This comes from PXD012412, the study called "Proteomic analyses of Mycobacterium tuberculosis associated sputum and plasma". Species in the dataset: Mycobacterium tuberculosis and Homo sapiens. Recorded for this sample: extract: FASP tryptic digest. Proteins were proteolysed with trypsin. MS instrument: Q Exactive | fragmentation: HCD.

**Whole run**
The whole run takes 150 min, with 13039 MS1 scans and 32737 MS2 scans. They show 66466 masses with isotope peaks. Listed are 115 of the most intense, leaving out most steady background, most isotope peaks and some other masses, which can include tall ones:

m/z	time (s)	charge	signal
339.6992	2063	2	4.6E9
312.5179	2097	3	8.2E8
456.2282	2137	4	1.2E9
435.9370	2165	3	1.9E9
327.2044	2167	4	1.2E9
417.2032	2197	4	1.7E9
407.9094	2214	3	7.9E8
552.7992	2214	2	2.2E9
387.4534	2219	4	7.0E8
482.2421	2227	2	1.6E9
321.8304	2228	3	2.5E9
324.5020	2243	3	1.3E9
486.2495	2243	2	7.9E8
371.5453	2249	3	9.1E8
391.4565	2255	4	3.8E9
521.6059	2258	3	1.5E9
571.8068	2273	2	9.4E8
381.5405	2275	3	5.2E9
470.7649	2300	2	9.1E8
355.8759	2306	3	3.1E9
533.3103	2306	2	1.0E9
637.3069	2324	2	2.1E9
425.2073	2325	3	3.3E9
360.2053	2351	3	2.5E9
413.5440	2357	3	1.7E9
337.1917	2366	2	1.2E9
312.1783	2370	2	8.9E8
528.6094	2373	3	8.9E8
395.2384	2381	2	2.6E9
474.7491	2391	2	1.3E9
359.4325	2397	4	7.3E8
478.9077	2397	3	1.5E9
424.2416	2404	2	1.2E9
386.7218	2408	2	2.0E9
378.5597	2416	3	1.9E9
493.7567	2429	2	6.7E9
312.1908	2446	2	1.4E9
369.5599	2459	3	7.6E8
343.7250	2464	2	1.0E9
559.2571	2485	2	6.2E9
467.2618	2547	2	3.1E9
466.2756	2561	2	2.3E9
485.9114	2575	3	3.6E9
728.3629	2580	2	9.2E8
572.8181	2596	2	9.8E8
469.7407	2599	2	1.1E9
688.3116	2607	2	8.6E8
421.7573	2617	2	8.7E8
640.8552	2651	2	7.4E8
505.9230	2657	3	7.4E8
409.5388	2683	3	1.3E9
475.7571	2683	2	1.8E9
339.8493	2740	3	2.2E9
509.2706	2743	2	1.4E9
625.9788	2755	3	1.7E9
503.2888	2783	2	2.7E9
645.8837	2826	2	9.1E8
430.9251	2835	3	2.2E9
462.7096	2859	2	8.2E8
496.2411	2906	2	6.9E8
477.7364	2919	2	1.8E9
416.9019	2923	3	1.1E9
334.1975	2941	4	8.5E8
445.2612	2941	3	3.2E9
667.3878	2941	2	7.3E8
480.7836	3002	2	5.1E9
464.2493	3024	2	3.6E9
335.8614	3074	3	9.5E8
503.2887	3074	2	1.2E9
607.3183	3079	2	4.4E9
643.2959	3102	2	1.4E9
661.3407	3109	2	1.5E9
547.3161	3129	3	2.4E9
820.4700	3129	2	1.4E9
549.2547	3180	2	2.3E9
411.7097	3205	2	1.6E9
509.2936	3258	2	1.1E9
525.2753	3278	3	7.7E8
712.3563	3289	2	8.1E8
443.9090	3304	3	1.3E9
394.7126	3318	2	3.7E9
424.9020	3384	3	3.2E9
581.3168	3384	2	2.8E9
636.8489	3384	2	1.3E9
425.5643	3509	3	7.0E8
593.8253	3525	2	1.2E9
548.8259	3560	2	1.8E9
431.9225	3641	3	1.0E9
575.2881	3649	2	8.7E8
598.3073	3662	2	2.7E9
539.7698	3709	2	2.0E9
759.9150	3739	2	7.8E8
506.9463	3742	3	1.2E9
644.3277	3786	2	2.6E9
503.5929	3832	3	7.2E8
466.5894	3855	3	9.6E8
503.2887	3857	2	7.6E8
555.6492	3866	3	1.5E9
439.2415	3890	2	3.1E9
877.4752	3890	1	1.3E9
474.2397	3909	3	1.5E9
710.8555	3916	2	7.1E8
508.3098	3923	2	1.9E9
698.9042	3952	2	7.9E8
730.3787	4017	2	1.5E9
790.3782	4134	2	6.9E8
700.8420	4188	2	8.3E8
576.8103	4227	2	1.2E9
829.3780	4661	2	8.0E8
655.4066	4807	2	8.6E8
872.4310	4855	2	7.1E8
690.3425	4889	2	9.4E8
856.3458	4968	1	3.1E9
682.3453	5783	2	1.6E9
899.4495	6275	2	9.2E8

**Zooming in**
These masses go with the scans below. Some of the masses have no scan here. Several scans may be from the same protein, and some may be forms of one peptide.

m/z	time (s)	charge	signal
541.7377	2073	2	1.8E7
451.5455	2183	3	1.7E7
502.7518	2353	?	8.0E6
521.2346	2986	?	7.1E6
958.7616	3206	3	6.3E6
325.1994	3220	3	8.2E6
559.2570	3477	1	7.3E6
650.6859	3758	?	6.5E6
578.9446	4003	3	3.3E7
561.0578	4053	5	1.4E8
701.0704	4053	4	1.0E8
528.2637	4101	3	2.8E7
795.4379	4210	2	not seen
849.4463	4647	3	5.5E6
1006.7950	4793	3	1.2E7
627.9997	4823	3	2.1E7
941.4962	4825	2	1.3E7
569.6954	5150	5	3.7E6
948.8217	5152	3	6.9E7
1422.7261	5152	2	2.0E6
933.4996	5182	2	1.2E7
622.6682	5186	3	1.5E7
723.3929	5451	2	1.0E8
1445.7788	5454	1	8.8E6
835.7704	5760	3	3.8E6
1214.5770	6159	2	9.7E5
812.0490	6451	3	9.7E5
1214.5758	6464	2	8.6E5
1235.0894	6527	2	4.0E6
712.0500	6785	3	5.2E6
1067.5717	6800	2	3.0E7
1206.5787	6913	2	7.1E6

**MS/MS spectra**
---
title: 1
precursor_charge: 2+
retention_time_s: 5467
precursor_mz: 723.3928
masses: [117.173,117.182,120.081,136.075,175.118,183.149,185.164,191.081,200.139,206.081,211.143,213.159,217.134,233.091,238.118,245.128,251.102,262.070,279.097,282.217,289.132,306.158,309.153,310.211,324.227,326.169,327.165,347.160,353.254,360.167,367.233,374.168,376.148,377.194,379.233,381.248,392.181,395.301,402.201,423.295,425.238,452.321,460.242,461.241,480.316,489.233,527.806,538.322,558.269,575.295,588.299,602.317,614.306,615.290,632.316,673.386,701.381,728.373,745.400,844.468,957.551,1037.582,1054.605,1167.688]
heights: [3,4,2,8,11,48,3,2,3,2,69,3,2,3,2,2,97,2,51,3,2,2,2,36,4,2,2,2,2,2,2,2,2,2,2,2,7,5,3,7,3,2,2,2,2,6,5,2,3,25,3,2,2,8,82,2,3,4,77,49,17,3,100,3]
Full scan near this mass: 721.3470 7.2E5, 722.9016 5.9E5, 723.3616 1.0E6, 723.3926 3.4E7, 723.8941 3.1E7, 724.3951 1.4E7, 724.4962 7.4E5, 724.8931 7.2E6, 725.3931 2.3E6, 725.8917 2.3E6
Match: DYLPLVLGPTAMR [99%]
Source protein: Myeloperoxidase (MPO, P05164)
Interpreted peaks:
- Y immonium, 136.075
- y1, 175.118
- int. LP-CO, 183.149
- int. LV-CO, 185.164
- int. LP, 211.143
- int. LV, 213.159
- a2, 251.102
- b2, 279.097
- y2-NH3, 289.132
- y2, 306.158
- int. PLV, 310.211
- int. LPL, 324.227
- int. GPTA, 327.165
- y3-NH3, 360.167
- int. VLGP, 367.233
- b3-H2O, 374.168
- y3, 377.194
- b3, 392.181
- int. LPLV, 423.295
- a4, 461.241
- int. PLVLG, 480.316
- b4, 489.233
- y10++, 527.806
- y5-NH3, 558.269
- y5, 575.295
- b5, 602.317
- y6-H2O, 614.306
- y6-NH3, 615.290
- y6, 632.316
- a6, 673.386
- b6, 701.381
- y7-NH3, 728.373
- y7, 745.400
- y8, 844.468
- y9, 957.551
- y10-NH3, 1037.582
- y10, 1054.605
- y11, 1167.688

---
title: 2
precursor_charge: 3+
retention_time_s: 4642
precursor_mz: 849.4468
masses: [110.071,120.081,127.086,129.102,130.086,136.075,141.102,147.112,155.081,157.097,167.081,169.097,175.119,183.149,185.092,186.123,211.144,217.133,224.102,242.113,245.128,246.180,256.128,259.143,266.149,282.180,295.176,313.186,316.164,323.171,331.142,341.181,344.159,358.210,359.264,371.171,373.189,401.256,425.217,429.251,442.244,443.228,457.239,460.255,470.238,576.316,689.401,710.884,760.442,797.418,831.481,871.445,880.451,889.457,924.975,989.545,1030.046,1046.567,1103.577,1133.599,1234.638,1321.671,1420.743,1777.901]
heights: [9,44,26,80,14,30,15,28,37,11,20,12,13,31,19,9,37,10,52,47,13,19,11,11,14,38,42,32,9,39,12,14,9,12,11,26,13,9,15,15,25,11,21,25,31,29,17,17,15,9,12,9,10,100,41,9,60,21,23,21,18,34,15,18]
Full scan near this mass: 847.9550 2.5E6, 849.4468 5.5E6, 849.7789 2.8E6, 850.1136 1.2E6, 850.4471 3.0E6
Match: GPSVFPLAPSSK(cam)STSGGTAALGC(cam)LVK [70%]
Source protein: Immunoglobulin gamma-1 heavy chain (P0DOX5) (or a close relative), if the peptide is right
Interpreted peaks:
- F immonium, 120.081
- a2, 127.086
- y1-H2O, 129.102
- y1-NH3, 130.086
- int. AP-CO, 141.102
- y1, 147.112
- b2, 155.081
- int. PS-CO, 157.097
- int. PS-H2O, 167.081
- int. AP, 169.097
- int. PL-CO, 183.149
- int. PS, 185.092
- int. PL, 211.144
- int. FP-CO, 217.133
- b3-H2O, 224.102
- b3, 242.113
- int. FP, 245.128
- y2, 246.180
- int. APS, 256.128
- int. PLA, 282.180
- a4, 313.186
- b4-H2O, 323.171
- int. LGC(cam), 331.142
- b4, 341.181
- int. FPL, 358.210
- y3, 359.264
- int. C(cam)LV, 373.189
- int. FPLA, 429.251
- int. PSSK(cam), 457.239
- b5-H2O, 470.238
- y5, 576.316
- y6, 689.401
- y7, 760.442
- y16++, 797.418
- y8, 831.481
- y18-H2O++, 880.451
- y18++, 889.457
- y19++, 924.975
- y10, 989.545
- y21++, 1030.046
- y11, 1046.567
- y22++, 1103.577
- y12, 1133.599
- y13, 1234.638
- y14, 1321.671
- y18, 1777.901

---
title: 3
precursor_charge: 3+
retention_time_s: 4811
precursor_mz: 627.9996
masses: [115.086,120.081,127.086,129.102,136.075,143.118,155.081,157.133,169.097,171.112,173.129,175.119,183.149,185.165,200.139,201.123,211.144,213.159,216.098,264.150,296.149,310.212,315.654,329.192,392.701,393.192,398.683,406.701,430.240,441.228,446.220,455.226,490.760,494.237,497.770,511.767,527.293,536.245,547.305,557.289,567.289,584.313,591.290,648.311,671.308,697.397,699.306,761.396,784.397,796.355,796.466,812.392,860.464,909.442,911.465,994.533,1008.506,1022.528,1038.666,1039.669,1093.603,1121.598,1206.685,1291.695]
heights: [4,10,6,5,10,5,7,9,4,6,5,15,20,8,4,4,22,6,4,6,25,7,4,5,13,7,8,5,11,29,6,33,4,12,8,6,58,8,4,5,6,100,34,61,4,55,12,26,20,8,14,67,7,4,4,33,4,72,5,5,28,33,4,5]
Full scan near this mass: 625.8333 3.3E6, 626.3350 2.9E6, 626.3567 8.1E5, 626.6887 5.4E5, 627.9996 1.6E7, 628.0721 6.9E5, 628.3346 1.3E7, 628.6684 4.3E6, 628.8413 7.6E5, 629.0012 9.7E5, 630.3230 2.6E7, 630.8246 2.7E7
Match: TYRDYLPLVLGPTAM(ox)R [99%]
Source protein: Myeloperoxidase (MPO, P05164)
Interpreted peaks:
- int. GP-CO, 127.086
- Y immonium, 136.075
- int. LG-CO, 143.118
- int. GP, 155.081
- int. LG, 171.112
- y1, 175.119
- int. LP-CO, 183.149
- int. LV-CO, 185.165
- int. LP, 211.144
- int. LV, 213.159
- y5-CH4SO++, 264.150
- y5++, 296.149
- int. PLV, 310.212
- y6-H2O++, 315.654
- y3-CH4SO, 329.192
- y3, 393.192
- b6++, 406.701
- y4-CH4SO, 430.240
- b7-H2O++, 446.220
- b7++, 455.226
- y4, 494.237
- b8++, 511.767
- y10-NH3++, 527.293
- b4, 536.245
- y6-CH4SO, 584.313
- y5, 591.290
- y6, 648.311
- a5, 671.308
- y7-CH4SO, 697.397
- b5, 699.306
- y7, 761.396
- a6, 784.397
- y8-CH4SO, 796.466
- b6, 812.392
- y8, 860.464
- b7, 909.442
- a8, 994.533
- b8, 1022.528
- a9, 1093.603
- b9, 1121.598
- b11, 1291.695

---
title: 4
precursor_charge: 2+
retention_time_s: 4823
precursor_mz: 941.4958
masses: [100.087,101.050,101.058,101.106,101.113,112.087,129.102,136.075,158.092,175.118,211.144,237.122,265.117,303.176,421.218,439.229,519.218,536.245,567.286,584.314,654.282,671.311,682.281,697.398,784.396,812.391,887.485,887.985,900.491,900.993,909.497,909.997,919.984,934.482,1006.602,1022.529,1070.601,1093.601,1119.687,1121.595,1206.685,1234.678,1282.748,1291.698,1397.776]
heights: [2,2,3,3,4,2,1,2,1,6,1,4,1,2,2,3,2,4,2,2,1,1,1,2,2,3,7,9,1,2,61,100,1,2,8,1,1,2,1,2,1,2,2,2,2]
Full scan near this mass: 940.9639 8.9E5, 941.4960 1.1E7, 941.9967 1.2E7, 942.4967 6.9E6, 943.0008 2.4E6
The same neutral mass as scan 3, in a different charge state and at about the same time. Shared peaks include that scan's b4, b6, b8, b9, b11 and y1.
Match: TYRDYLPLVLGPTAM(ox)R [85%]
Source protein: Myeloperoxidase (MPO, P05164)
Interpreted peaks:
- R-NH3 immonium, 112.087
- Y immonium, 136.075
- y1-NH3, 158.092
- y1, 175.118
- a2, 237.122
- b2, 265.117
- b3, 421.218
- b4-NH3, 519.218
- b4, 536.245
- y6-CH4SO, 584.314
- b5-NH3, 682.281
- y7-CH4SO, 697.398
- a6, 784.396
- b6, 812.391
- precursor-CH4SO++, 909.497
- precursor-CH4SO++ 13C, 909.997
- y10-CH4SO, 1006.602
- b8, 1022.529
- y10, 1070.601
- a9, 1093.601
- y11-CH4SO, 1119.687
- b9, 1121.595
- a10, 1206.685
- b10, 1234.678
- y12-CH4SO, 1282.748
- b11, 1291.698
- y13-CH4SO, 1397.776

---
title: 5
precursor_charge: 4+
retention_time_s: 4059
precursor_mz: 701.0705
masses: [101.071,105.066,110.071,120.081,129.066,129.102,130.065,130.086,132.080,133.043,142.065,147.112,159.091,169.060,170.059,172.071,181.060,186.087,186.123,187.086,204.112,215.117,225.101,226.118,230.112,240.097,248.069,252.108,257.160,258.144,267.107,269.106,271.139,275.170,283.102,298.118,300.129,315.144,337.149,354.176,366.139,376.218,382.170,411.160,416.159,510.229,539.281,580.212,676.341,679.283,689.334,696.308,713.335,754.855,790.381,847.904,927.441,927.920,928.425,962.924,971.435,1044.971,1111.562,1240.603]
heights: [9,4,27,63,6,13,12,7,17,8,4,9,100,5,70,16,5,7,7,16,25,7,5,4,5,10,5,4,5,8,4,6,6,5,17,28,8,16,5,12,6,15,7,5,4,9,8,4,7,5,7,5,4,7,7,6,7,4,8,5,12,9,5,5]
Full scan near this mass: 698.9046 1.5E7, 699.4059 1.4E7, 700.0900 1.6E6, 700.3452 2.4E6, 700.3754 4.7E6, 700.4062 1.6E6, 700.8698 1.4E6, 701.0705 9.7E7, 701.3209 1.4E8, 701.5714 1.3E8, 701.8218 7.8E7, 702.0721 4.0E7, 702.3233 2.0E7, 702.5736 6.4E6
Match: WQQGNVFSC(cam)SVMHEALHNHYTQK [99%]
Source protein: Immunoglobulin gamma-1 heavy chain (P0DOX5) (or a close relative)
Interpreted peaks:
- Q immonium, 101.071
- H immonium, 110.071
- F immonium, 120.081
- y1-H2O, 129.102
- y1-NH3, 130.086
- C(cam) immonium, 133.043
- y1, 147.112
- W immonium, 159.091
- int. GN, 172.071
- int. QG, 186.087
- y5+++, 226.118
- int. TQ, 230.112
- int. SC(cam), 248.069
- int. HN, 252.108
- y2-H2O, 257.160
- y2-NH3, 258.144
- int. HE, 267.107
- int. MH, 269.106
- int. GNV, 271.139
- y2, 275.170
- b2-NH3, 298.118
- int. QGN, 300.129
- b2, 315.144
- y3, 376.218
- y4, 539.281
- y5, 676.341
- y11++, 689.334
- b6-NH3, 696.308
- b6, 713.335
- y12++, 754.855
- y6, 790.381
- y14++, 847.904
- y7, 927.441
- y15++, 927.920
- y15++ 13C, 928.425
- y16-NH3++, 962.924
- y16++, 971.435
- y17++, 1044.971
- y9, 1111.562
- y10, 1240.603

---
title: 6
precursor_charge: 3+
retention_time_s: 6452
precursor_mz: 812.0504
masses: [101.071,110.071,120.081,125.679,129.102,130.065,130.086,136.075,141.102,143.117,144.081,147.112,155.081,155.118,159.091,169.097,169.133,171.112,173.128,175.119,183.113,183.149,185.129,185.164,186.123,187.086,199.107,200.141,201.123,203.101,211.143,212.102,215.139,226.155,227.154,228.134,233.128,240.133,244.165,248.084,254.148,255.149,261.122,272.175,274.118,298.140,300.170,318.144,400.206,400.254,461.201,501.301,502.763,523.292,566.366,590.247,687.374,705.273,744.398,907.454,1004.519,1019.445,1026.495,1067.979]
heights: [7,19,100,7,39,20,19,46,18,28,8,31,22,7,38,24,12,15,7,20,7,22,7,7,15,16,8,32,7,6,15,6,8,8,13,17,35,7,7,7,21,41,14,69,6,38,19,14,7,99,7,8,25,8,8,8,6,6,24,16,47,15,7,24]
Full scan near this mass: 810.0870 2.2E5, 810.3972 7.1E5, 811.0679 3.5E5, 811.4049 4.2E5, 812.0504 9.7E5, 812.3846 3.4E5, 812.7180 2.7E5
Match: WLPAEYEDGFSLPYGWTPGVK, carrying a sodium ion in place of a proton (+21.982 Da) at an undetermined site [40%]
Source protein: Myeloperoxidase (MPO, P05164), if the peptide is right
Interpreted peaks:
- F immonium, 120.081
- y1-H2O, 129.102
- y1-NH3, 130.086
- Y immonium, 136.075
- int. PA-CO, 141.102
- y1, 147.112
- int. PG, 155.081
- W immonium, 159.091
- int. PA, 169.097
- int. TP-CO, 171.112
- int. SL-CO, 173.128
- int. SL-H2O, 183.113
- int. LP-CO, 183.149
- int. TP, 199.107
- int. SL, 201.123
- int. LP, 211.143
- int. PY-CO, 233.128
- int. PGV, 254.148
- int. PY, 261.122
- a2, 272.175
- int. PAE, 298.140
- b2, 300.170
- int. PYG, 318.144
- y4, 400.254
- int. PAEY, 461.201
- y5, 501.301
- y9++, 502.763
- y6, 687.374
- y7, 744.398
- y8, 907.454
- y9, 1004.519
- y18++, 1019.445
- y19++, 1067.979

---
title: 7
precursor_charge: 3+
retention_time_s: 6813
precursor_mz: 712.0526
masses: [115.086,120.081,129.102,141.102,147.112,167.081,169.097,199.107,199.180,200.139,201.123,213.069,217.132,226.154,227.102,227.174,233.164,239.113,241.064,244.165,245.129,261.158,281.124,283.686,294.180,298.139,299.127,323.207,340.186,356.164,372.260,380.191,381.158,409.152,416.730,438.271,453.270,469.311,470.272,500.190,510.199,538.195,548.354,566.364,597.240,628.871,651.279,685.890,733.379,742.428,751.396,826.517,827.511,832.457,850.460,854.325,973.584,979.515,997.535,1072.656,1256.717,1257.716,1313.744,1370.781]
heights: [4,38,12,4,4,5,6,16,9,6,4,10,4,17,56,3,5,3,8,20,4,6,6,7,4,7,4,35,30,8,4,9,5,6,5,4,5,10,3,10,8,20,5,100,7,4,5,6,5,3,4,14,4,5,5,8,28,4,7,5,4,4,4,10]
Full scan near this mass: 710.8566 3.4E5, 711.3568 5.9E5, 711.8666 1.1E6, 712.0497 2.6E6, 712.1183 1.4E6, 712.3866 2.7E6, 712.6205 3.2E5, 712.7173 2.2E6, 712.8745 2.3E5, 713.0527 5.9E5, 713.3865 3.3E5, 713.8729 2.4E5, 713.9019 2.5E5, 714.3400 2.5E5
Match: C(pyrocam)PAPELLGGPSVFLFPPKPK [75%]
Source protein: Immunoglobulin gamma-1 heavy chain (P0DOX5) (or a close relative), if the peptide is right
Interpreted peaks:
- F immonium, 120.081
- y1-H2O, 129.102
- int. PA-CO, 141.102
- y1, 147.112
- int. PA, 169.097
- int. PE-CO, 199.107
- int. LL-CO, 199.180
- a2, 213.069
- int. FP-CO, 217.132
- y2-H2O, 226.154
- int. PE, 227.102
- int. LL, 227.174
- int. FL-CO, 233.164
- b2, 241.064
- y2, 244.165
- int. FP, 245.129
- int. FL, 261.158
- y5++, 283.686
- int. APE, 298.139
- int. PPK, 323.207
- int. PEL, 340.186
- y3, 372.260
- a4, 381.158
- b4, 409.152
- int. PELL, 453.270
- y4, 469.311
- int. FPPK, 470.272
- a5, 510.199
- b5, 538.195
- y5, 566.364
- y11++, 628.871
- b6, 651.279
- y13++, 685.890
- y14++, 742.428
- y7, 826.517
- y8, 973.584
- y9, 1072.656
- y13, 1370.781

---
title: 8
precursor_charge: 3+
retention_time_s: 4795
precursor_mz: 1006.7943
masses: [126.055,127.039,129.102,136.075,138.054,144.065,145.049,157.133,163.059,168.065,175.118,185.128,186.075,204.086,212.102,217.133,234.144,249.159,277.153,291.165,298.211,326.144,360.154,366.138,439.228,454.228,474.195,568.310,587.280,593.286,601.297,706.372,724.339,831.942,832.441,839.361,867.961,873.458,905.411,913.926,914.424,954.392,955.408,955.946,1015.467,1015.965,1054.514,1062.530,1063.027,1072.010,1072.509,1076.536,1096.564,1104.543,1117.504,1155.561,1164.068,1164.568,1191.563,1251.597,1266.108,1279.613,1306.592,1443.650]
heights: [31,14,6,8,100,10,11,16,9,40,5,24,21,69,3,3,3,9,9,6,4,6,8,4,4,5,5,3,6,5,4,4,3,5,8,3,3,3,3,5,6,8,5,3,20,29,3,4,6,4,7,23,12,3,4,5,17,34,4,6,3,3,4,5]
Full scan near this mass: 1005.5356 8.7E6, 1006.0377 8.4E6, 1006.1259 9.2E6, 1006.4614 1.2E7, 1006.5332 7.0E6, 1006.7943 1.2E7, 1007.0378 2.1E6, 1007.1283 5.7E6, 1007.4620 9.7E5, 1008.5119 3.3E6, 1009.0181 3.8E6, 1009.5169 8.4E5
Match: ALLPFDNLHDDPC(cam)LLTN(HexNAc2Hex3)R picked at isotope +2 [90%]
Source protein: Myeloperoxidase (MPO, P05164) (or a close relative)
Interpreted peaks:
- HexNAc fragment, 138.054
- HexNAc fragment, 144.065
- a2, 157.133
- HexNAc-2H2O, 168.065
- y1, 175.118
- b2, 185.128
- HexNAc-H2O, 186.075
- HexNAc, 204.086
- b3, 298.211
- int. PFD, 360.154
- HexHexNAc, 366.138
- int. PFDN, 474.195
- int. PFDNL, 587.280
- int. PFDNLH, 724.339
- y7, 873.458
- y15-NH3++, 905.411
- y15++, 913.926
- y15++ 13C, 914.424
- Y0++, 1062.530
- Y0++ 13C, 1063.027
- Y1++, 1164.068
- Y1++ 13C, 1164.568
- b11, 1251.597

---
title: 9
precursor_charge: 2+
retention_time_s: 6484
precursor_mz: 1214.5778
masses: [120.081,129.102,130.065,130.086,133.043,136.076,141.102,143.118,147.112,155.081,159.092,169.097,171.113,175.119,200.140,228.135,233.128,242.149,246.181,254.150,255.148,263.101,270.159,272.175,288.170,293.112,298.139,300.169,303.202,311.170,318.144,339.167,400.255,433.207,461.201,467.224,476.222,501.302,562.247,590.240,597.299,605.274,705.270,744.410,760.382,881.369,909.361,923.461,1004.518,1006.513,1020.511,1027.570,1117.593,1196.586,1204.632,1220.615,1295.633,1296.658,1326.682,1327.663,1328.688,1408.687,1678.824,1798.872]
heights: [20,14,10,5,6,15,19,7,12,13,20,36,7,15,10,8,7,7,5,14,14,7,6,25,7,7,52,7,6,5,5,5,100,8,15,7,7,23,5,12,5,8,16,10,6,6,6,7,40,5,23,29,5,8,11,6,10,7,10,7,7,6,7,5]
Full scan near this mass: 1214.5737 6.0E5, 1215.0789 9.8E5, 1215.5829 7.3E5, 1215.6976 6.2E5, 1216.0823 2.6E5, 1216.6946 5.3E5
Match: unknown

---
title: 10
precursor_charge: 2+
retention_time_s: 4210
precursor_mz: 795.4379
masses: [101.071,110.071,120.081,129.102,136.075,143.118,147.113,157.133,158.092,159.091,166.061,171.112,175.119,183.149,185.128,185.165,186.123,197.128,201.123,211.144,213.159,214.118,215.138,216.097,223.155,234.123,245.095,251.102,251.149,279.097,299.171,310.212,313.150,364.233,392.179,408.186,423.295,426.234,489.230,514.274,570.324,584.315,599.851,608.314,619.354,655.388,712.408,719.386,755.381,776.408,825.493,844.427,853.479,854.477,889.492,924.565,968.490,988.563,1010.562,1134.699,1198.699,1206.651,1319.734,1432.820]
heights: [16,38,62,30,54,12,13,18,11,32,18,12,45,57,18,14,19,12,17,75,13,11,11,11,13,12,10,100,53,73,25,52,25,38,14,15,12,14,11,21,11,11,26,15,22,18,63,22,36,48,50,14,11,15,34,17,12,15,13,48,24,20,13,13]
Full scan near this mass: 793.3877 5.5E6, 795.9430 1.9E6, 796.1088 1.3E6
Relative to scan 1, the neutral mass is about 144.09 Da heavier. The peaks in common include that scan's b2, b3 and b4. Moved by the same mass: that scan's y5 to 719.386 (y6 here), y6 to 776.408 (y7 here), y7 to 889.492 (y8 here), y8 to 988.563 (y9 here), y10 to 1198.699 (y11 here).
Match: DYLPLVLGPTAM(ox)RK [99%]
Source protein: Myeloperoxidase (MPO, P05164)
Interpreted peaks:
- y1-H2O, 129.102
- Y immonium, 136.075
- y1, 147.113
- a2, 251.102
- b2, 279.097
- int. PLV, 310.212
- b3, 392.179
- int. LPLV, 423.295
- b4, 489.230
- y11++, 599.851
- y6-CH4SO, 655.388
- y7-CH4SO, 712.408
- y6, 719.386
- y7, 776.408
- y8-CH4SO, 825.493
- b8-H2O, 853.479
- y8, 889.492
- y9-CH4SO, 924.565
- y9, 988.563
- y11-CH4SO, 1134.699
- y11, 1198.699

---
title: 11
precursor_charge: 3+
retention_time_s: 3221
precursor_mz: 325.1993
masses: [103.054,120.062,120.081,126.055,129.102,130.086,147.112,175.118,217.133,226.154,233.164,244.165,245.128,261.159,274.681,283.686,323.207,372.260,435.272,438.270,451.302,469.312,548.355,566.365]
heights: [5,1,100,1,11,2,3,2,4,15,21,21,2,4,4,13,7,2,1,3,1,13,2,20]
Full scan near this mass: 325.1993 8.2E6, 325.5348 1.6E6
Match: FLFPPKPK [90%]; FIFPPKPK [10%]
Source protein: Immunoglobulin gamma-1 heavy chain (P0DOX5) (or a close relative)
Interpreted peaks, taking the likeliest candidate:
- F immonium, 120.081
- y1-H2O, 129.102
- y1-NH3, 130.086
- y1, 147.112
- int. FP-CO, 217.133
- y2-H2O, 226.154
- a2, 233.164
- y2, 244.165
- int. FP, 245.128
- b2, 261.159
- y5++, 283.686
- int. PPK, 323.207
- y3, 372.260
- y4-H2O, 451.302
- y4, 469.312
- y5, 566.365

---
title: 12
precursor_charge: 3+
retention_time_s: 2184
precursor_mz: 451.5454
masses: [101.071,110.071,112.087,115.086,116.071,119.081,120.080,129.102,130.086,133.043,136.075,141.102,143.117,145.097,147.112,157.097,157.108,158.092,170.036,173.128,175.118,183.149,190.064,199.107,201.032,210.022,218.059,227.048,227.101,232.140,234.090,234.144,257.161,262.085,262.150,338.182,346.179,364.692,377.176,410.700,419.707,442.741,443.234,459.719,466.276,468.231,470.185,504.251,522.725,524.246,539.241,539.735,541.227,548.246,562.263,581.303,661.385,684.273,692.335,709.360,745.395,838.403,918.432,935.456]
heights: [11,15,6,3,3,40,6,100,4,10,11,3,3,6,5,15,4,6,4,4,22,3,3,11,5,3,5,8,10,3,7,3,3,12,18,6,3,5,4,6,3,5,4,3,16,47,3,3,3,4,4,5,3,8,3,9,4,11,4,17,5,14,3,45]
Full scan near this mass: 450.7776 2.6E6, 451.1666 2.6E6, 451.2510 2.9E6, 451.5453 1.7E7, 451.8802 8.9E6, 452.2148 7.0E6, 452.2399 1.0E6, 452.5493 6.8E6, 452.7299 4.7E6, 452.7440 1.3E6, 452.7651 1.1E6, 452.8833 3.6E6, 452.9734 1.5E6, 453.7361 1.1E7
Match: GVTC(cam)PEQDKYR [99%]
Source protein: Myeloperoxidase (MPO, P05164)
Interpreted peaks:
- Q immonium, 101.071
- R-NH3 immonium, 112.087
- a2, 129.102
- C(cam) immonium, 133.043
- Y immonium, 136.075
- b2, 157.097
- y1-H2O, 157.108
- y1-NH3, 158.092
- y1, 175.118
- int. PE-CO, 199.107
- int. PE, 227.101
- int. TC(cam)-CO, 234.090
- int. TC(cam), 262.085
- y2, 338.182
- y5-H2O++, 346.179
- y6-H2O++, 410.700
- y6++, 419.707
- y7-NH3++, 459.719
- y3, 466.276
- y7++, 468.231
- int. PEQD, 470.185
- y8-H2O++, 539.241
- y8-NH3++, 539.735
- y8++, 548.246
- y4, 581.303
- y5-NH3, 692.335
- y5, 709.360
- y6, 838.403
- y7-NH3, 918.432
- y7, 935.456

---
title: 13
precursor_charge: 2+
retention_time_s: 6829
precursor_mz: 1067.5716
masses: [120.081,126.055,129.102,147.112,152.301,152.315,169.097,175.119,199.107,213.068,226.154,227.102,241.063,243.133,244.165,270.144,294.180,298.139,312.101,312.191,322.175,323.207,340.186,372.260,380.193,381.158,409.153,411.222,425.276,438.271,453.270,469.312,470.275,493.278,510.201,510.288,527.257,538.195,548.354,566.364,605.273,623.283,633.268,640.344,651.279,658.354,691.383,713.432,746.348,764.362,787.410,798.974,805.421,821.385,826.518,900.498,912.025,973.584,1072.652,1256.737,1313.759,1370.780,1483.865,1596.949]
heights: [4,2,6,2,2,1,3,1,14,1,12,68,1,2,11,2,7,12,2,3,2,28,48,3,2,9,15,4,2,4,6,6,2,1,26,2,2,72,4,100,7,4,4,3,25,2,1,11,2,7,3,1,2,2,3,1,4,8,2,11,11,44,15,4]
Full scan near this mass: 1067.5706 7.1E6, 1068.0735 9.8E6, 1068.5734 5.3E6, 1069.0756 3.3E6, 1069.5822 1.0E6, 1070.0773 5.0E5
Compared with scan 11, this peptide measures about 1160.55 Da heavier. Shared peaks include that scan's y1, y2, y3, y4 and y5.
Match: C(pyrocam)PAPELLGGPSVFLFPPKPK [75%]
Source protein: Immunoglobulin gamma-1 heavy chain (P0DOX5) (or a close relative), if the peptide is right
Interpreted peaks:
- F immonium, 120.081
- y1-H2O, 129.102
- y1, 147.112
- int. PA, 169.097
- int. PE-CO, 199.107
- a2, 213.068
- y2-H2O, 226.154
- int. PE, 227.102
- b2, 241.063
- int. EL, 243.133
- y2, 244.165
- int. APE, 298.139
- b3, 312.101
- int. PEL-H2O, 322.175
- int. PPK, 323.207
- int. PEL, 340.186
- y3, 372.260
- a4, 381.158
- b4, 409.153
- int. APEL, 411.222
- int. PELL, 453.270
- y4, 469.312
- int. FPPK, 470.275
- a5, 510.201
- int. PELLG, 510.288
- b5, 538.195
- y5, 566.364
- a6, 623.283
- b6-H2O, 633.268
- b6, 651.279
- int. PSVFLF, 691.383
- y6, 713.432
- b7-H2O, 746.348
- b7, 764.362
- y15++, 798.974
- b8, 821.385
- y7, 826.518
- y17++, 912.025
- y8, 973.584
- y9, 1072.652
- y11, 1256.737
- y12, 1313.759
- y13, 1370.780
- y14, 1483.865
- y15, 1596.949

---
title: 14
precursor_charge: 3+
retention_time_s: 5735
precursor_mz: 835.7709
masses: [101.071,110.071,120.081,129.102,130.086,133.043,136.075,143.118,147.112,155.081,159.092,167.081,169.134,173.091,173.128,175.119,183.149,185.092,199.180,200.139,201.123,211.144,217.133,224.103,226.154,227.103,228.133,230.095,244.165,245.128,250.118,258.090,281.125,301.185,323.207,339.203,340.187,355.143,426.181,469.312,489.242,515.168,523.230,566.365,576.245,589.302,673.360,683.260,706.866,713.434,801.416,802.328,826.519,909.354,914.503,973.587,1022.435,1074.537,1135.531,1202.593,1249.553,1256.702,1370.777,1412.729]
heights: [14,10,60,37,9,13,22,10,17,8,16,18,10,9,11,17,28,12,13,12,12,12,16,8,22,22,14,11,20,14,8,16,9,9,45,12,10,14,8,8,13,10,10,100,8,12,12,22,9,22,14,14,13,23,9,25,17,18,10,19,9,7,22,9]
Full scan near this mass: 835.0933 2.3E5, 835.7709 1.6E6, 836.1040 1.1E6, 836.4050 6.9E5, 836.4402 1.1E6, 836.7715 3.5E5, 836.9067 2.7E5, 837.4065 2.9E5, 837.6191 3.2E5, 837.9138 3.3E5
Relative to scan 11, this peptide measures about 1531.71 Da heavier. The peaks in common include scan 11's y1, y2, y4 and y5.
Match: C(cam)PPC(cam)PAPELLGGPSVFLFPPKPK [99%]
Source protein: Immunoglobulin gamma-1 heavy chain (P0DOX5) (or a close relative)
Interpreted peaks:
- F immonium, 120.081
- y1-H2O, 129.102
- y1-NH3, 130.086
- a1, 133.043
- y1, 147.112
- int. GP, 155.081
- int. PS-H2O, 167.081
- int. PS, 185.092
- int. FP-CO, 217.133
- y2-H2O, 226.154
- int. PE, 227.103
- int. LGG, 228.133
- a2, 230.095
- y2, 244.165
- int. FP, 245.128
- b2, 258.090
- int. PPK, 323.207
- int. PEL, 340.187
- b3, 355.143
- int. PC(cam)PA, 426.181
- y4, 469.312
- b4, 515.168
- int. PPC(cam)PA, 523.230
- y5, 566.365
- b6, 683.260
- y6, 713.434
- y7, 826.519
- b8, 909.354
- y8, 973.587
- b9, 1022.435
- b10, 1135.531
- b12, 1249.553
- y13, 1370.777

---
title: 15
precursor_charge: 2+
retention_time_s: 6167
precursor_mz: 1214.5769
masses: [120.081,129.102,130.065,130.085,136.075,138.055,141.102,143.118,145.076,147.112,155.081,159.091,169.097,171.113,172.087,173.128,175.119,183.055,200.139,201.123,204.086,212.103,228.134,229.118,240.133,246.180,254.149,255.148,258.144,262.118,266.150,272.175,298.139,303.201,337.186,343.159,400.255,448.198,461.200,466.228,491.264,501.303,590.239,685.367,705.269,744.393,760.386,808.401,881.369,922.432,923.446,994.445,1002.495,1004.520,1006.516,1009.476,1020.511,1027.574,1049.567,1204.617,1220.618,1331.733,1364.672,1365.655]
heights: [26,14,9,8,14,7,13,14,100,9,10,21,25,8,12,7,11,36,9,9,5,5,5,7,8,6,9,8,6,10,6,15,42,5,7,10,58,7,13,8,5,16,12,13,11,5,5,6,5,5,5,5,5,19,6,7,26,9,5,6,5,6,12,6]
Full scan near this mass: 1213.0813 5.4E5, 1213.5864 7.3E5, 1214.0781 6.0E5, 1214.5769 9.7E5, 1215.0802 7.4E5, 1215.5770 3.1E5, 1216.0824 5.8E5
Match: WLPAEYEDGFSLPYGW(ox)TPGVK [35%]
Source protein: Myeloperoxidase (MPO, P05164), if the peptide is right
Interpreted peaks:
- F immonium, 120.081
- y1-H2O, 129.102
- y1-NH3, 130.085
- Y immonium, 136.075
- y1, 147.112
- W immonium, 159.091
- y2, 246.180
- int. PGV, 254.149
- a2, 272.175
- int. PAE, 298.139
- y3, 303.201
- y4, 400.255
- int. PAEY, 461.200
- y5, 501.303
- int. PAEYE, 590.239
- y6-H2O, 685.367
- int. PAEYED, 705.269
- y7, 760.386
- y8, 923.446
- y9-H2O, 1002.495
- y9, 1020.511
- y11, 1220.618

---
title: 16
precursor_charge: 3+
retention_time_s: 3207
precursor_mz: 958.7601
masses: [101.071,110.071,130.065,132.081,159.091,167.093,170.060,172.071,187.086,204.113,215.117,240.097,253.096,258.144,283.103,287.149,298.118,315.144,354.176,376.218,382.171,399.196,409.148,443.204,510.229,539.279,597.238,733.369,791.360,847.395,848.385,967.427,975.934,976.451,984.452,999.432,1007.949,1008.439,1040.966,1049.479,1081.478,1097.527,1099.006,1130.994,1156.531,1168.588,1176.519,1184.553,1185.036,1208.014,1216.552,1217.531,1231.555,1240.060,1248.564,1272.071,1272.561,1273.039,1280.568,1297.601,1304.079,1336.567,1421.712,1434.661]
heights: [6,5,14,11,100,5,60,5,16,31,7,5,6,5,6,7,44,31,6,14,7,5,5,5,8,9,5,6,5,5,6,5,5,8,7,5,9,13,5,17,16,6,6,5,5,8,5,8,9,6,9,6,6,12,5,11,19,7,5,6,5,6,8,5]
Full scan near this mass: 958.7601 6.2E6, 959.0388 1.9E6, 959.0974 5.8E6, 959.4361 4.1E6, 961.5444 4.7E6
Against scan 5, the neutral mass is about 73.01 Da heavier. Recurring here: that scan's b2, y3 and y4. Shifted by that mass, divided by the ion's charge: scan 5's y12++ to 791.360, y16++ to 1007.949, y17++ to 1081.478.
Match: WQQGNVFSC(cam)SVM(ox)HEALHNH(cam)YTQK [85%]
Source protein: Immunoglobulin gamma-1 heavy chain (P0DOX5) (or a close relative)
Interpreted peaks:
- Q immonium, 101.071
- H immonium, 110.071
- W immonium, 159.091
- int. GN, 172.071
- y2-NH3, 258.144
- a2, 287.149
- b2-NH3, 298.118
- b2, 315.144
- y3, 376.218
- int. QGNV, 399.196
- b3, 443.204
- y4, 539.279
- b5-NH3, 597.238
- y5, 733.369
- y12++, 791.360
- y6, 847.395
- y7-NH3, 967.427
- y7, 984.452
- y16-NH3++, 999.432
- y16++, 1007.949
- y17-CH4SO++, 1049.479
- y17++, 1081.478
- y8, 1097.527
- y18-CH4SO++, 1099.006
- y18++, 1130.994
- y9, 1168.588
- y20-NH3++, 1208.014
- y20++, 1216.552
- y21-CH4SO++, 1248.564
- y21-NH3++, 1272.071
- y21++, 1280.568
- y11, 1434.661

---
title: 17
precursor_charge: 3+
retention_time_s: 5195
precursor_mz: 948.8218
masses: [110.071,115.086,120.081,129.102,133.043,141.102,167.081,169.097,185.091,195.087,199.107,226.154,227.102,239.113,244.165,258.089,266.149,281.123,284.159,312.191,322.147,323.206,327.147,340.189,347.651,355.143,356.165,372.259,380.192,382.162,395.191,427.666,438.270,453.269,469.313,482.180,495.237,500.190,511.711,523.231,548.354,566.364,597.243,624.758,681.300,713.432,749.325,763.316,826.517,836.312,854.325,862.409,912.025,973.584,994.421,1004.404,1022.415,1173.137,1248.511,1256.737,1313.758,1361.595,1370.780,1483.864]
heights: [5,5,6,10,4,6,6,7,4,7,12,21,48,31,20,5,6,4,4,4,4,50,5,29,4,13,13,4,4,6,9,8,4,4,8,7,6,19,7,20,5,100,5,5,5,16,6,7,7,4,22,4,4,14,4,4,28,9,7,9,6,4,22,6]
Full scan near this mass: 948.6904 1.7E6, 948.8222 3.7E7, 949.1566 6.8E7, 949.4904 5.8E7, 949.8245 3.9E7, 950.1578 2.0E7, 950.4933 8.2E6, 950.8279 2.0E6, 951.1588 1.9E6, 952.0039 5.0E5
Relative to scan 14, the neutral mass is about 339.15 Da heavier. The peaks in common include scan 14's y2, y4, y5, y6, y7, y8 and y13. Shifted by that mass: scan 14's b2 to 597.243 (b5 here), b4 to 854.325 (b7 here), b6 to 1022.415 (b9 here), b8 to 1248.511 (b11 here), b9 to 1361.595 (b12 here).
Match: THTC(cam)PPC(cam)PAPELLGGPSVFLFPPKPK [99%]
Source protein: Immunoglobulin gamma-1 heavy chain (P0DOX5) (or a close relative)
Interpreted peaks:
- H immonium, 110.071
- F immonium, 120.081
- y1-H2O, 129.102
- C(cam) immonium, 133.043
- int. PA-CO, 141.102
- int. PS-H2O, 167.081
- int. PA, 169.097
- int. PS, 185.091
- int. PE-CO, 199.107
- y2-H2O, 226.154
- int. PE, 227.102
- b2, 239.113
- y2, 244.165
- int. C(cam)P, 258.089
- int. PAP, 266.149
- int. PSV, 284.159
- b3-H2O, 322.147
- int. PPK, 323.206
- b6++, 347.651
- int. C(cam)PP, 355.143
- y3, 372.259
- int. PAPE, 395.191
- b7++, 427.666
- int. PELL, 453.269
- y4, 469.313
- b4-H2O, 482.180
- b4, 500.190
- b9++, 511.711
- int. PPC(cam)PA, 523.231
- y5, 566.364
- b5, 597.243
- b11++, 624.758
- b12++, 681.300
- y6, 713.432
- y7, 826.517
- b7-H2O, 836.312
- b7, 854.325
- y17++, 912.025
- y8, 973.584
- a9, 994.421
- b9-H2O, 1004.404
- b9, 1022.415
- y22++, 1173.137
- b11, 1248.511
- y11, 1256.737
- y12, 1313.758
- b12, 1361.595
- y13, 1370.780
- y14, 1483.864

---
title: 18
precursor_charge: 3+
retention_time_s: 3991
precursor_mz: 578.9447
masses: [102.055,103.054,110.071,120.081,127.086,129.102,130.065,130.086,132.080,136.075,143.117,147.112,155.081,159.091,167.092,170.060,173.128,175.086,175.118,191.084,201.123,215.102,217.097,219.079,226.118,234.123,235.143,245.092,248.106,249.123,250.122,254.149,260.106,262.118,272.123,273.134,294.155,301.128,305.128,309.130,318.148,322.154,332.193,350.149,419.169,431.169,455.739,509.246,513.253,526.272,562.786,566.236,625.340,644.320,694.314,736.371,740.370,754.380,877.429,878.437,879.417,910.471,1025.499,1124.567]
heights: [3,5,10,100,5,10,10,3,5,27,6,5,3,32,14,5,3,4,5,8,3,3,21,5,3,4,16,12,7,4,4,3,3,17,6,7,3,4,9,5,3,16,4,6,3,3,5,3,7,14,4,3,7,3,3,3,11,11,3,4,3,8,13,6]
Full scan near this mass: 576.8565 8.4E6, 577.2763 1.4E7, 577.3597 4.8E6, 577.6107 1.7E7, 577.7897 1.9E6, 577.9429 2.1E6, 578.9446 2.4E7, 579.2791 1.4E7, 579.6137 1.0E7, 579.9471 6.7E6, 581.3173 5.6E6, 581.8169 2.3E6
Match: FNWYVDGVEVH(cam)NAK [90%]
Source protein: Immunoglobulin gamma-1 heavy chain (P0DOX5) (or a close relative)
Interpreted peaks:
- E immonium, 102.055
- H immonium, 110.071
- F immonium, 120.081
- y1-H2O, 129.102
- y1-NH3, 130.086
- Y immonium, 136.075
- y1, 147.112
- W immonium, 159.091
- y2-NH3, 201.123
- int. VD, 215.102
- a2, 234.123
- b2-NH3, 245.092
- b2, 262.118
- int. VDG, 272.123
- int. NW-CO, 273.134
- int. VH(cam), 294.155
- int. NW, 301.128
- int. H(cam)N, 309.130
- int. WY-CO, 322.154
- y3, 332.193
- int. WY, 350.149
- b3-NH3, 431.169
- y8++, 455.739
- y4-NH3, 509.246
- y9++, 513.253
- y4, 526.272
- y10++, 562.786
- y5, 625.340
- y11++, 644.320
- y6-H2O, 736.371
- y6, 754.380
- y8, 910.471
- y9, 1025.499
- y10, 1124.567

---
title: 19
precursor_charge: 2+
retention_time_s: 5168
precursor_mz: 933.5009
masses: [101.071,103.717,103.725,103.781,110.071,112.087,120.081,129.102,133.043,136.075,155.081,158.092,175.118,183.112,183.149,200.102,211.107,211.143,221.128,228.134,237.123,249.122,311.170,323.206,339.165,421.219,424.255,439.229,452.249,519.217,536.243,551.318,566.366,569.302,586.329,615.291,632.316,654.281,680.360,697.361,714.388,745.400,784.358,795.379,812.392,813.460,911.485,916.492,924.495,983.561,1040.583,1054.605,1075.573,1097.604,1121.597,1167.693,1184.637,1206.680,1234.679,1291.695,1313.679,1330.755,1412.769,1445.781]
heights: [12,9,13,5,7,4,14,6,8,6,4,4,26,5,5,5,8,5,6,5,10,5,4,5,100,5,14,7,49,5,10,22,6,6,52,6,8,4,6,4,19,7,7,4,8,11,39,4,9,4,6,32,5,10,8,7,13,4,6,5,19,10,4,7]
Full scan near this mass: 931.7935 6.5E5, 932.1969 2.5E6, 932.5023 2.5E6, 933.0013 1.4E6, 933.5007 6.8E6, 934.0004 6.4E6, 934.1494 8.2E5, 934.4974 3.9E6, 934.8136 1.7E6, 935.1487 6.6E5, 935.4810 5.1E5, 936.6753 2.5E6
Compared with scan 3, the neutral mass is about 15.99 Da lighter. Shared peaks include that scan's b4, b6, b9, b11 and y1. Shifted by that mass: that scan's y6 to 632.316, y7 to 745.400.
Match: TYRDYLPLVLGPTAMR [99%]
Source protein: Myeloperoxidase (MPO, P05164)
Interpreted peaks:
- R-NH3 immonium, 112.087
- Y immonium, 136.075
- y1-NH3, 158.092
- y1, 175.118
- a2, 237.123
- b3, 421.219
- b4-NH3, 519.217
- b4, 536.243
- y6-NH3, 615.291
- y6, 632.316
- y13-H2O++, 714.388
- y7, 745.400
- b6, 812.392
- precursor-H2O++, 924.495
- y10, 1054.605
- b9, 1121.597
- y11, 1167.693
- a10, 1206.680
- b10, 1234.679
- b11, 1291.695
- y12, 1330.755
- y13, 1445.781

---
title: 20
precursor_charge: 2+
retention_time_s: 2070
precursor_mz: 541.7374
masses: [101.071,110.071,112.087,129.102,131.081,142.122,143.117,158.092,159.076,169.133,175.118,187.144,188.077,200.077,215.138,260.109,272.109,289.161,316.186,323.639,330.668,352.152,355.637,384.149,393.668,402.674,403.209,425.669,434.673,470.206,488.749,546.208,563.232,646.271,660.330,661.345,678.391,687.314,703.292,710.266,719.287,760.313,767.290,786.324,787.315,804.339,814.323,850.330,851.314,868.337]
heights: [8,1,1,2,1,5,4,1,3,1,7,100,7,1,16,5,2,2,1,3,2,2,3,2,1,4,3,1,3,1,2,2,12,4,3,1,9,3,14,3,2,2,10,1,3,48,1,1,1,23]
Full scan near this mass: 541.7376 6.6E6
Match: TITGM(ox)C(cam)NNR [99%]
Source protein: Myeloperoxidase (MPO, P05164)
Interpreted peaks:
- R-NH3 immonium, 112.087
- int. TG-CO, 131.081
- y1-NH3, 158.092
- int. TG, 159.076
- y1, 175.118
- a2, 187.144
- b2, 215.138
- y2, 289.161
- b3, 316.186
- y5-CH4SO++, 323.639
- y6-CH4SO++, 352.152
- y5++, 355.637
- y6++, 384.149
- y7-CH4SO++, 402.674
- y7-H2O++, 425.669
- y7++, 434.673
- y4-NH3, 546.208
- y4, 563.232
- y5-CH4SO, 646.271
- y6-CH4SO, 703.292
- y5, 710.266
- y6, 767.290
- y7-CH4SO, 804.339
- y7-H2O, 850.330
- y7-NH3, 851.314
- y7, 868.337

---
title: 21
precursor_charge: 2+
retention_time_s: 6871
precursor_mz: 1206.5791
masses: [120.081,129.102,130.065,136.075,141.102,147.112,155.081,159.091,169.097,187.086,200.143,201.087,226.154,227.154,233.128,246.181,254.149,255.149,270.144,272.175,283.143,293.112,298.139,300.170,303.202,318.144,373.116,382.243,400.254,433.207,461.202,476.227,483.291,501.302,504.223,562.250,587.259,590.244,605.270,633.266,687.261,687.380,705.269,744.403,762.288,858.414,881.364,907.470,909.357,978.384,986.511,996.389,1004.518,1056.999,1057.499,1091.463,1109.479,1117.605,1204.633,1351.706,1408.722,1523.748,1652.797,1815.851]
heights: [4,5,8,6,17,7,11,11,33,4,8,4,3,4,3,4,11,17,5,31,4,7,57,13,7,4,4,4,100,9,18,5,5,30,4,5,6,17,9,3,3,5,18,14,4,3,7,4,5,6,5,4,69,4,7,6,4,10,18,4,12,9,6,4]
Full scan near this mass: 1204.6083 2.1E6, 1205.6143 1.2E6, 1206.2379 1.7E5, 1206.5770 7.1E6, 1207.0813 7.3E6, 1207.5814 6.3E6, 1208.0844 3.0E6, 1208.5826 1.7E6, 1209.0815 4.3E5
Match: WLPAEYEDGFSLPYGWTPGVK [99%]
Source protein: Myeloperoxidase (MPO, P05164)
Interpreted peaks:
- F immonium, 120.081
- y1-H2O, 129.102
- Y immonium, 136.075
- int. PA-CO, 141.102
- y1, 147.112
- int. PG, 155.081
- W immonium, 159.091
- int. PA, 169.097
- int. AE, 201.087
- y2, 246.181
- int. PGV, 254.149
- a2, 272.175
- int. EY, 293.112
- int. PAE, 298.139
- b2, 300.170
- y3, 303.202
- int. PYG, 318.144
- y4-H2O, 382.243
- y4, 400.254
- int. PAEY, 461.202
- y5-H2O, 483.291
- y5, 501.302
- int. PYGW, 504.223
- int. PAEYE, 590.244
- int. PYGWT, 605.270
- y6, 687.380
- int. PAEYED, 705.269
- y7, 744.403
- y8, 907.470
- y9-H2O, 986.511
- y9, 1004.518
- y19++, 1056.999
- y19++ 13C, 1057.499
- y10, 1117.605
- y11, 1204.633
- y12, 1351.706
- y13, 1408.722
- y14, 1523.748
- y15, 1652.797
- y16, 1815.851

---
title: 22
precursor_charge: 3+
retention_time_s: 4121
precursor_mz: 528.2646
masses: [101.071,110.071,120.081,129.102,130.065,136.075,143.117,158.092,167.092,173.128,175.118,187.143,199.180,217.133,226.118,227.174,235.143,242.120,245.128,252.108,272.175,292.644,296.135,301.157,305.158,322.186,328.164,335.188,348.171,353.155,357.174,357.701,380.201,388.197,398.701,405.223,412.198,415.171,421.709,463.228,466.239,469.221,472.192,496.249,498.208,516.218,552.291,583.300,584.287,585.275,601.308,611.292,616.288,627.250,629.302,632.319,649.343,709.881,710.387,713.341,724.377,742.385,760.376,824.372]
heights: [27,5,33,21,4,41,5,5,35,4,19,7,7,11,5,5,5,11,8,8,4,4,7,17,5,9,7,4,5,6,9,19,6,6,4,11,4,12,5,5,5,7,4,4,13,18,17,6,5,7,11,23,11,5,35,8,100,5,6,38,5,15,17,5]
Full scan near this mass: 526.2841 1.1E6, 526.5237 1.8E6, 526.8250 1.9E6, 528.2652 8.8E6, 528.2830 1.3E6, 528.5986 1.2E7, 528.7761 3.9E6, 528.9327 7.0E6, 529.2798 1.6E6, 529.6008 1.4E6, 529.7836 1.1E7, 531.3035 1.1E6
Match: YGH(cam)TLIQPFM(ox)FR [35%]; (cam)-YGHTLIQPFM(ox)FR [35%]
Source protein: Myeloperoxidase (MPO, P05164), if the peptide is right
Interpreted peaks, taking the likeliest candidate:
- Q immonium, 101.071
- H immonium, 110.071
- F immonium, 120.081
- Y immonium, 136.075
- y1-NH3, 158.092
- y1, 175.118
- y2-NH3, 305.158
- y2, 322.186
- int. GH(cam)T, 353.155
- y5++, 357.174
- y3-CH4SO, 405.223
- b3, 415.171
- int. GH(cam)TL, 466.239
- y3, 469.221
- b4-H2O, 498.208
- b4, 516.218
- y4-CH4SO, 552.291
- a5, 601.308
- b5-H2O, 611.292
- y4, 616.288
- b5, 629.302
- y5-CH4SO, 649.343
- y5, 713.341
- b6-H2O, 724.377
- b6, 742.385
- y6-NH3, 824.372

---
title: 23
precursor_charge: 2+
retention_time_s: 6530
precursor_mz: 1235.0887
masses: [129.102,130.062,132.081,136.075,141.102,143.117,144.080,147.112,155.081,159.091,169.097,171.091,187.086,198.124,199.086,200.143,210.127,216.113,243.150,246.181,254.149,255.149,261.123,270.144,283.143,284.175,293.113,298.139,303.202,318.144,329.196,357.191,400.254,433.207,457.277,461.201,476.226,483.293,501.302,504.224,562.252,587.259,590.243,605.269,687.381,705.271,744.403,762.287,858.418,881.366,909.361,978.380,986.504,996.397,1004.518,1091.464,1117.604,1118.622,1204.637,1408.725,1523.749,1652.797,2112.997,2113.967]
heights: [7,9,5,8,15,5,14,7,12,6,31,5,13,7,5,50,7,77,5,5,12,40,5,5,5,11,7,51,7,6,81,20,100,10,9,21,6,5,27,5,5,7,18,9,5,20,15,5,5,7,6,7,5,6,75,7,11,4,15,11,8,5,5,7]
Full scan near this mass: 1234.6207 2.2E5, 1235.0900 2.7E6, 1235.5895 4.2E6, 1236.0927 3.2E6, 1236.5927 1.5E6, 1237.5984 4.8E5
Against scan 21, this peptide measures about 57.02 Da heavier. The peaks in common include that scan's y6, y7, y9, y10, y11, y13, y14 and y15. Moved by the same mass: scan 21's b2 to 357.191.
Match: (cam)-WLPAEYEDGFSLPYGWTPGVK [70%]
Source protein: Myeloperoxidase (MPO, P05164), if the peptide is right
Interpreted peaks:
- y1-H2O, 129.102
- Y immonium, 136.075
- int. PA-CO, 141.102
- y1, 147.112
- int. PG, 155.081
- W immonium, 159.091
- int. PA, 169.097
- a1, 216.113
- y2, 246.181
- int. PGV, 254.149
- int. PY, 261.123
- int. EY, 293.113
- int. PAE, 298.139
- y3, 303.202
- int. PYG, 318.144
- a2, 329.196
- b2, 357.191
- y4, 400.254
- int. PAEY, 461.201
- y5-H2O, 483.293
- y5, 501.302
- int. PYGW, 504.224
- int. PAEYE, 590.243
- int. PYGWT, 605.269
- y6, 687.381
- int. PAEYED, 705.271
- y7, 744.403
- y9-H2O, 986.504
- y9, 1004.518
- y10, 1117.604
- y11, 1204.637
- y13, 1408.725
- y14, 1523.749
- y15, 1652.797
- y19, 2112.997

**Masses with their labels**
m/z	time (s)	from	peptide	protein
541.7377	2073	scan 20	TITGM(ox)C(cam)NNR	MPO
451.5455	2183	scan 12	GVTC(cam)PEQDKYR	MPO
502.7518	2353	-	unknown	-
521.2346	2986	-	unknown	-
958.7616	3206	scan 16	WQQGNVFSC(cam)SVM(ox)HEALHNH(cam)YTQK	Immunoglobulin gamma-1 heavy chain (P0DOX5) (or a close relative)
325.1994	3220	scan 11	FLFPPKPK	Immunoglobulin gamma-1 heavy chain (P0DOX5) (or a close relative)
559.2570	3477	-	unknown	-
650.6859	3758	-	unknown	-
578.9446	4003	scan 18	FNWYVDGVEVH(cam)NAK	Immunoglobulin gamma-1 heavy chain (P0DOX5) (or a close relative)
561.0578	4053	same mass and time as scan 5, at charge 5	WQQGNVFSC(cam)SVMHEALHNHYTQK	Immunoglobulin gamma-1 heavy chain (P0DOX5) (or a close relative)
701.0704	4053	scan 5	WQQGNVFSC(cam)SVMHEALHNHYTQK	Immunoglobulin gamma-1 heavy chain (P0DOX5) (or a close relative)
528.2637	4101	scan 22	YGH(cam)TLIQPFM(ox)FR (only a guess)	MPO, if the peptide is right
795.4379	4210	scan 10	DYLPLVLGPTAM(ox)RK	MPO
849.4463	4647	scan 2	GPSVFPLAPSSK(cam)STSGGTAALGC(cam)LVK (uncertain)	Immunoglobulin gamma-1 heavy chain (P0DOX5) (or a close relative), if the peptide is right
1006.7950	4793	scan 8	ALLPFDNLHDDPC(cam)LLTN(HexNAc2Hex3)R picked at isotope +2	MPO (or a close relative)
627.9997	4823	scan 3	TYRDYLPLVLGPTAM(ox)R	MPO
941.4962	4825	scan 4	TYRDYLPLVLGPTAM(ox)R	MPO
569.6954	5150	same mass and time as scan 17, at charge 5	THTC(cam)PPC(cam)PAPELLGGPSVFLFPPKPK	Immunoglobulin gamma-1 heavy chain (P0DOX5) (or a close relative)
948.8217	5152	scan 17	THTC(cam)PPC(cam)PAPELLGGPSVFLFPPKPK	Immunoglobulin gamma-1 heavy chain (P0DOX5) (or a close relative)
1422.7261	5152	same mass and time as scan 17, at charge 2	THTC(cam)PPC(cam)PAPELLGGPSVFLFPPKPK	Immunoglobulin gamma-1 heavy chain (P0DOX5) (or a close relative)
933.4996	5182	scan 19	TYRDYLPLVLGPTAMR	MPO
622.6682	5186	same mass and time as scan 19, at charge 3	TYRDYLPLVLGPTAMR	MPO
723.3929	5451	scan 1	DYLPLVLGPTAMR	MPO
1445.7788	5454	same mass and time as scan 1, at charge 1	DYLPLVLGPTAMR	MPO
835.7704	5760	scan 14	C(cam)PPC(cam)PAPELLGGPSVFLFPPKPK	Immunoglobulin gamma-1 heavy chain (P0DOX5) (or a close relative)
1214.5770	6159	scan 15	WLPAEYEDGFSLPYGW(ox)TPGVK (only a guess)	MPO, if the peptide is right
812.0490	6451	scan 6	WLPAEYEDGFSLPYGWTPGVK plus a sodium ion in place of a proton (+21.982 Da), site not determined (only a guess)	MPO, if the peptide is right
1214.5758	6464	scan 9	unknown	-
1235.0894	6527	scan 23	(cam)-WLPAEYEDGFSLPYGWTPGVK (uncertain)	MPO, if the peptide is right
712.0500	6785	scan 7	C(pyrocam)PAPELLGGPSVFLFPPKPK (uncertain)	Immunoglobulin gamma-1 heavy chain (P0DOX5) (or a close relative), if the peptide is right
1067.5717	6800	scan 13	C(pyrocam)PAPELLGGPSVFLFPPKPK (uncertain)	Immunoglobulin gamma-1 heavy chain (P0DOX5) (or a close relative), if the peptide is right
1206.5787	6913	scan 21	WLPAEYEDGFSLPYGWTPGVK	MPO

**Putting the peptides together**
- Scans 1, 3, 4, 8, 10, 12, 19, 20 and 21: 7 peptides of Myeloperoxidase (MPO, P05164). These scans cover residues 164-183, 198-218, 375-392 and 458-474 of its 745 residues. 1 of the peptides could also come from a close relative. Scans 6, 15, 22 and 23 may belong here too.
- Scans 5, 11, 14, 16, 17 and 18: 5 peptides of Immunoglobulin gamma-1 heavy chain (P0DOX5). These scans cover residues 225-250, 277-290 and 419-441 of its 449 residues. Each could also come from a close relative. Scans 2, 7 and 13 may belong here too.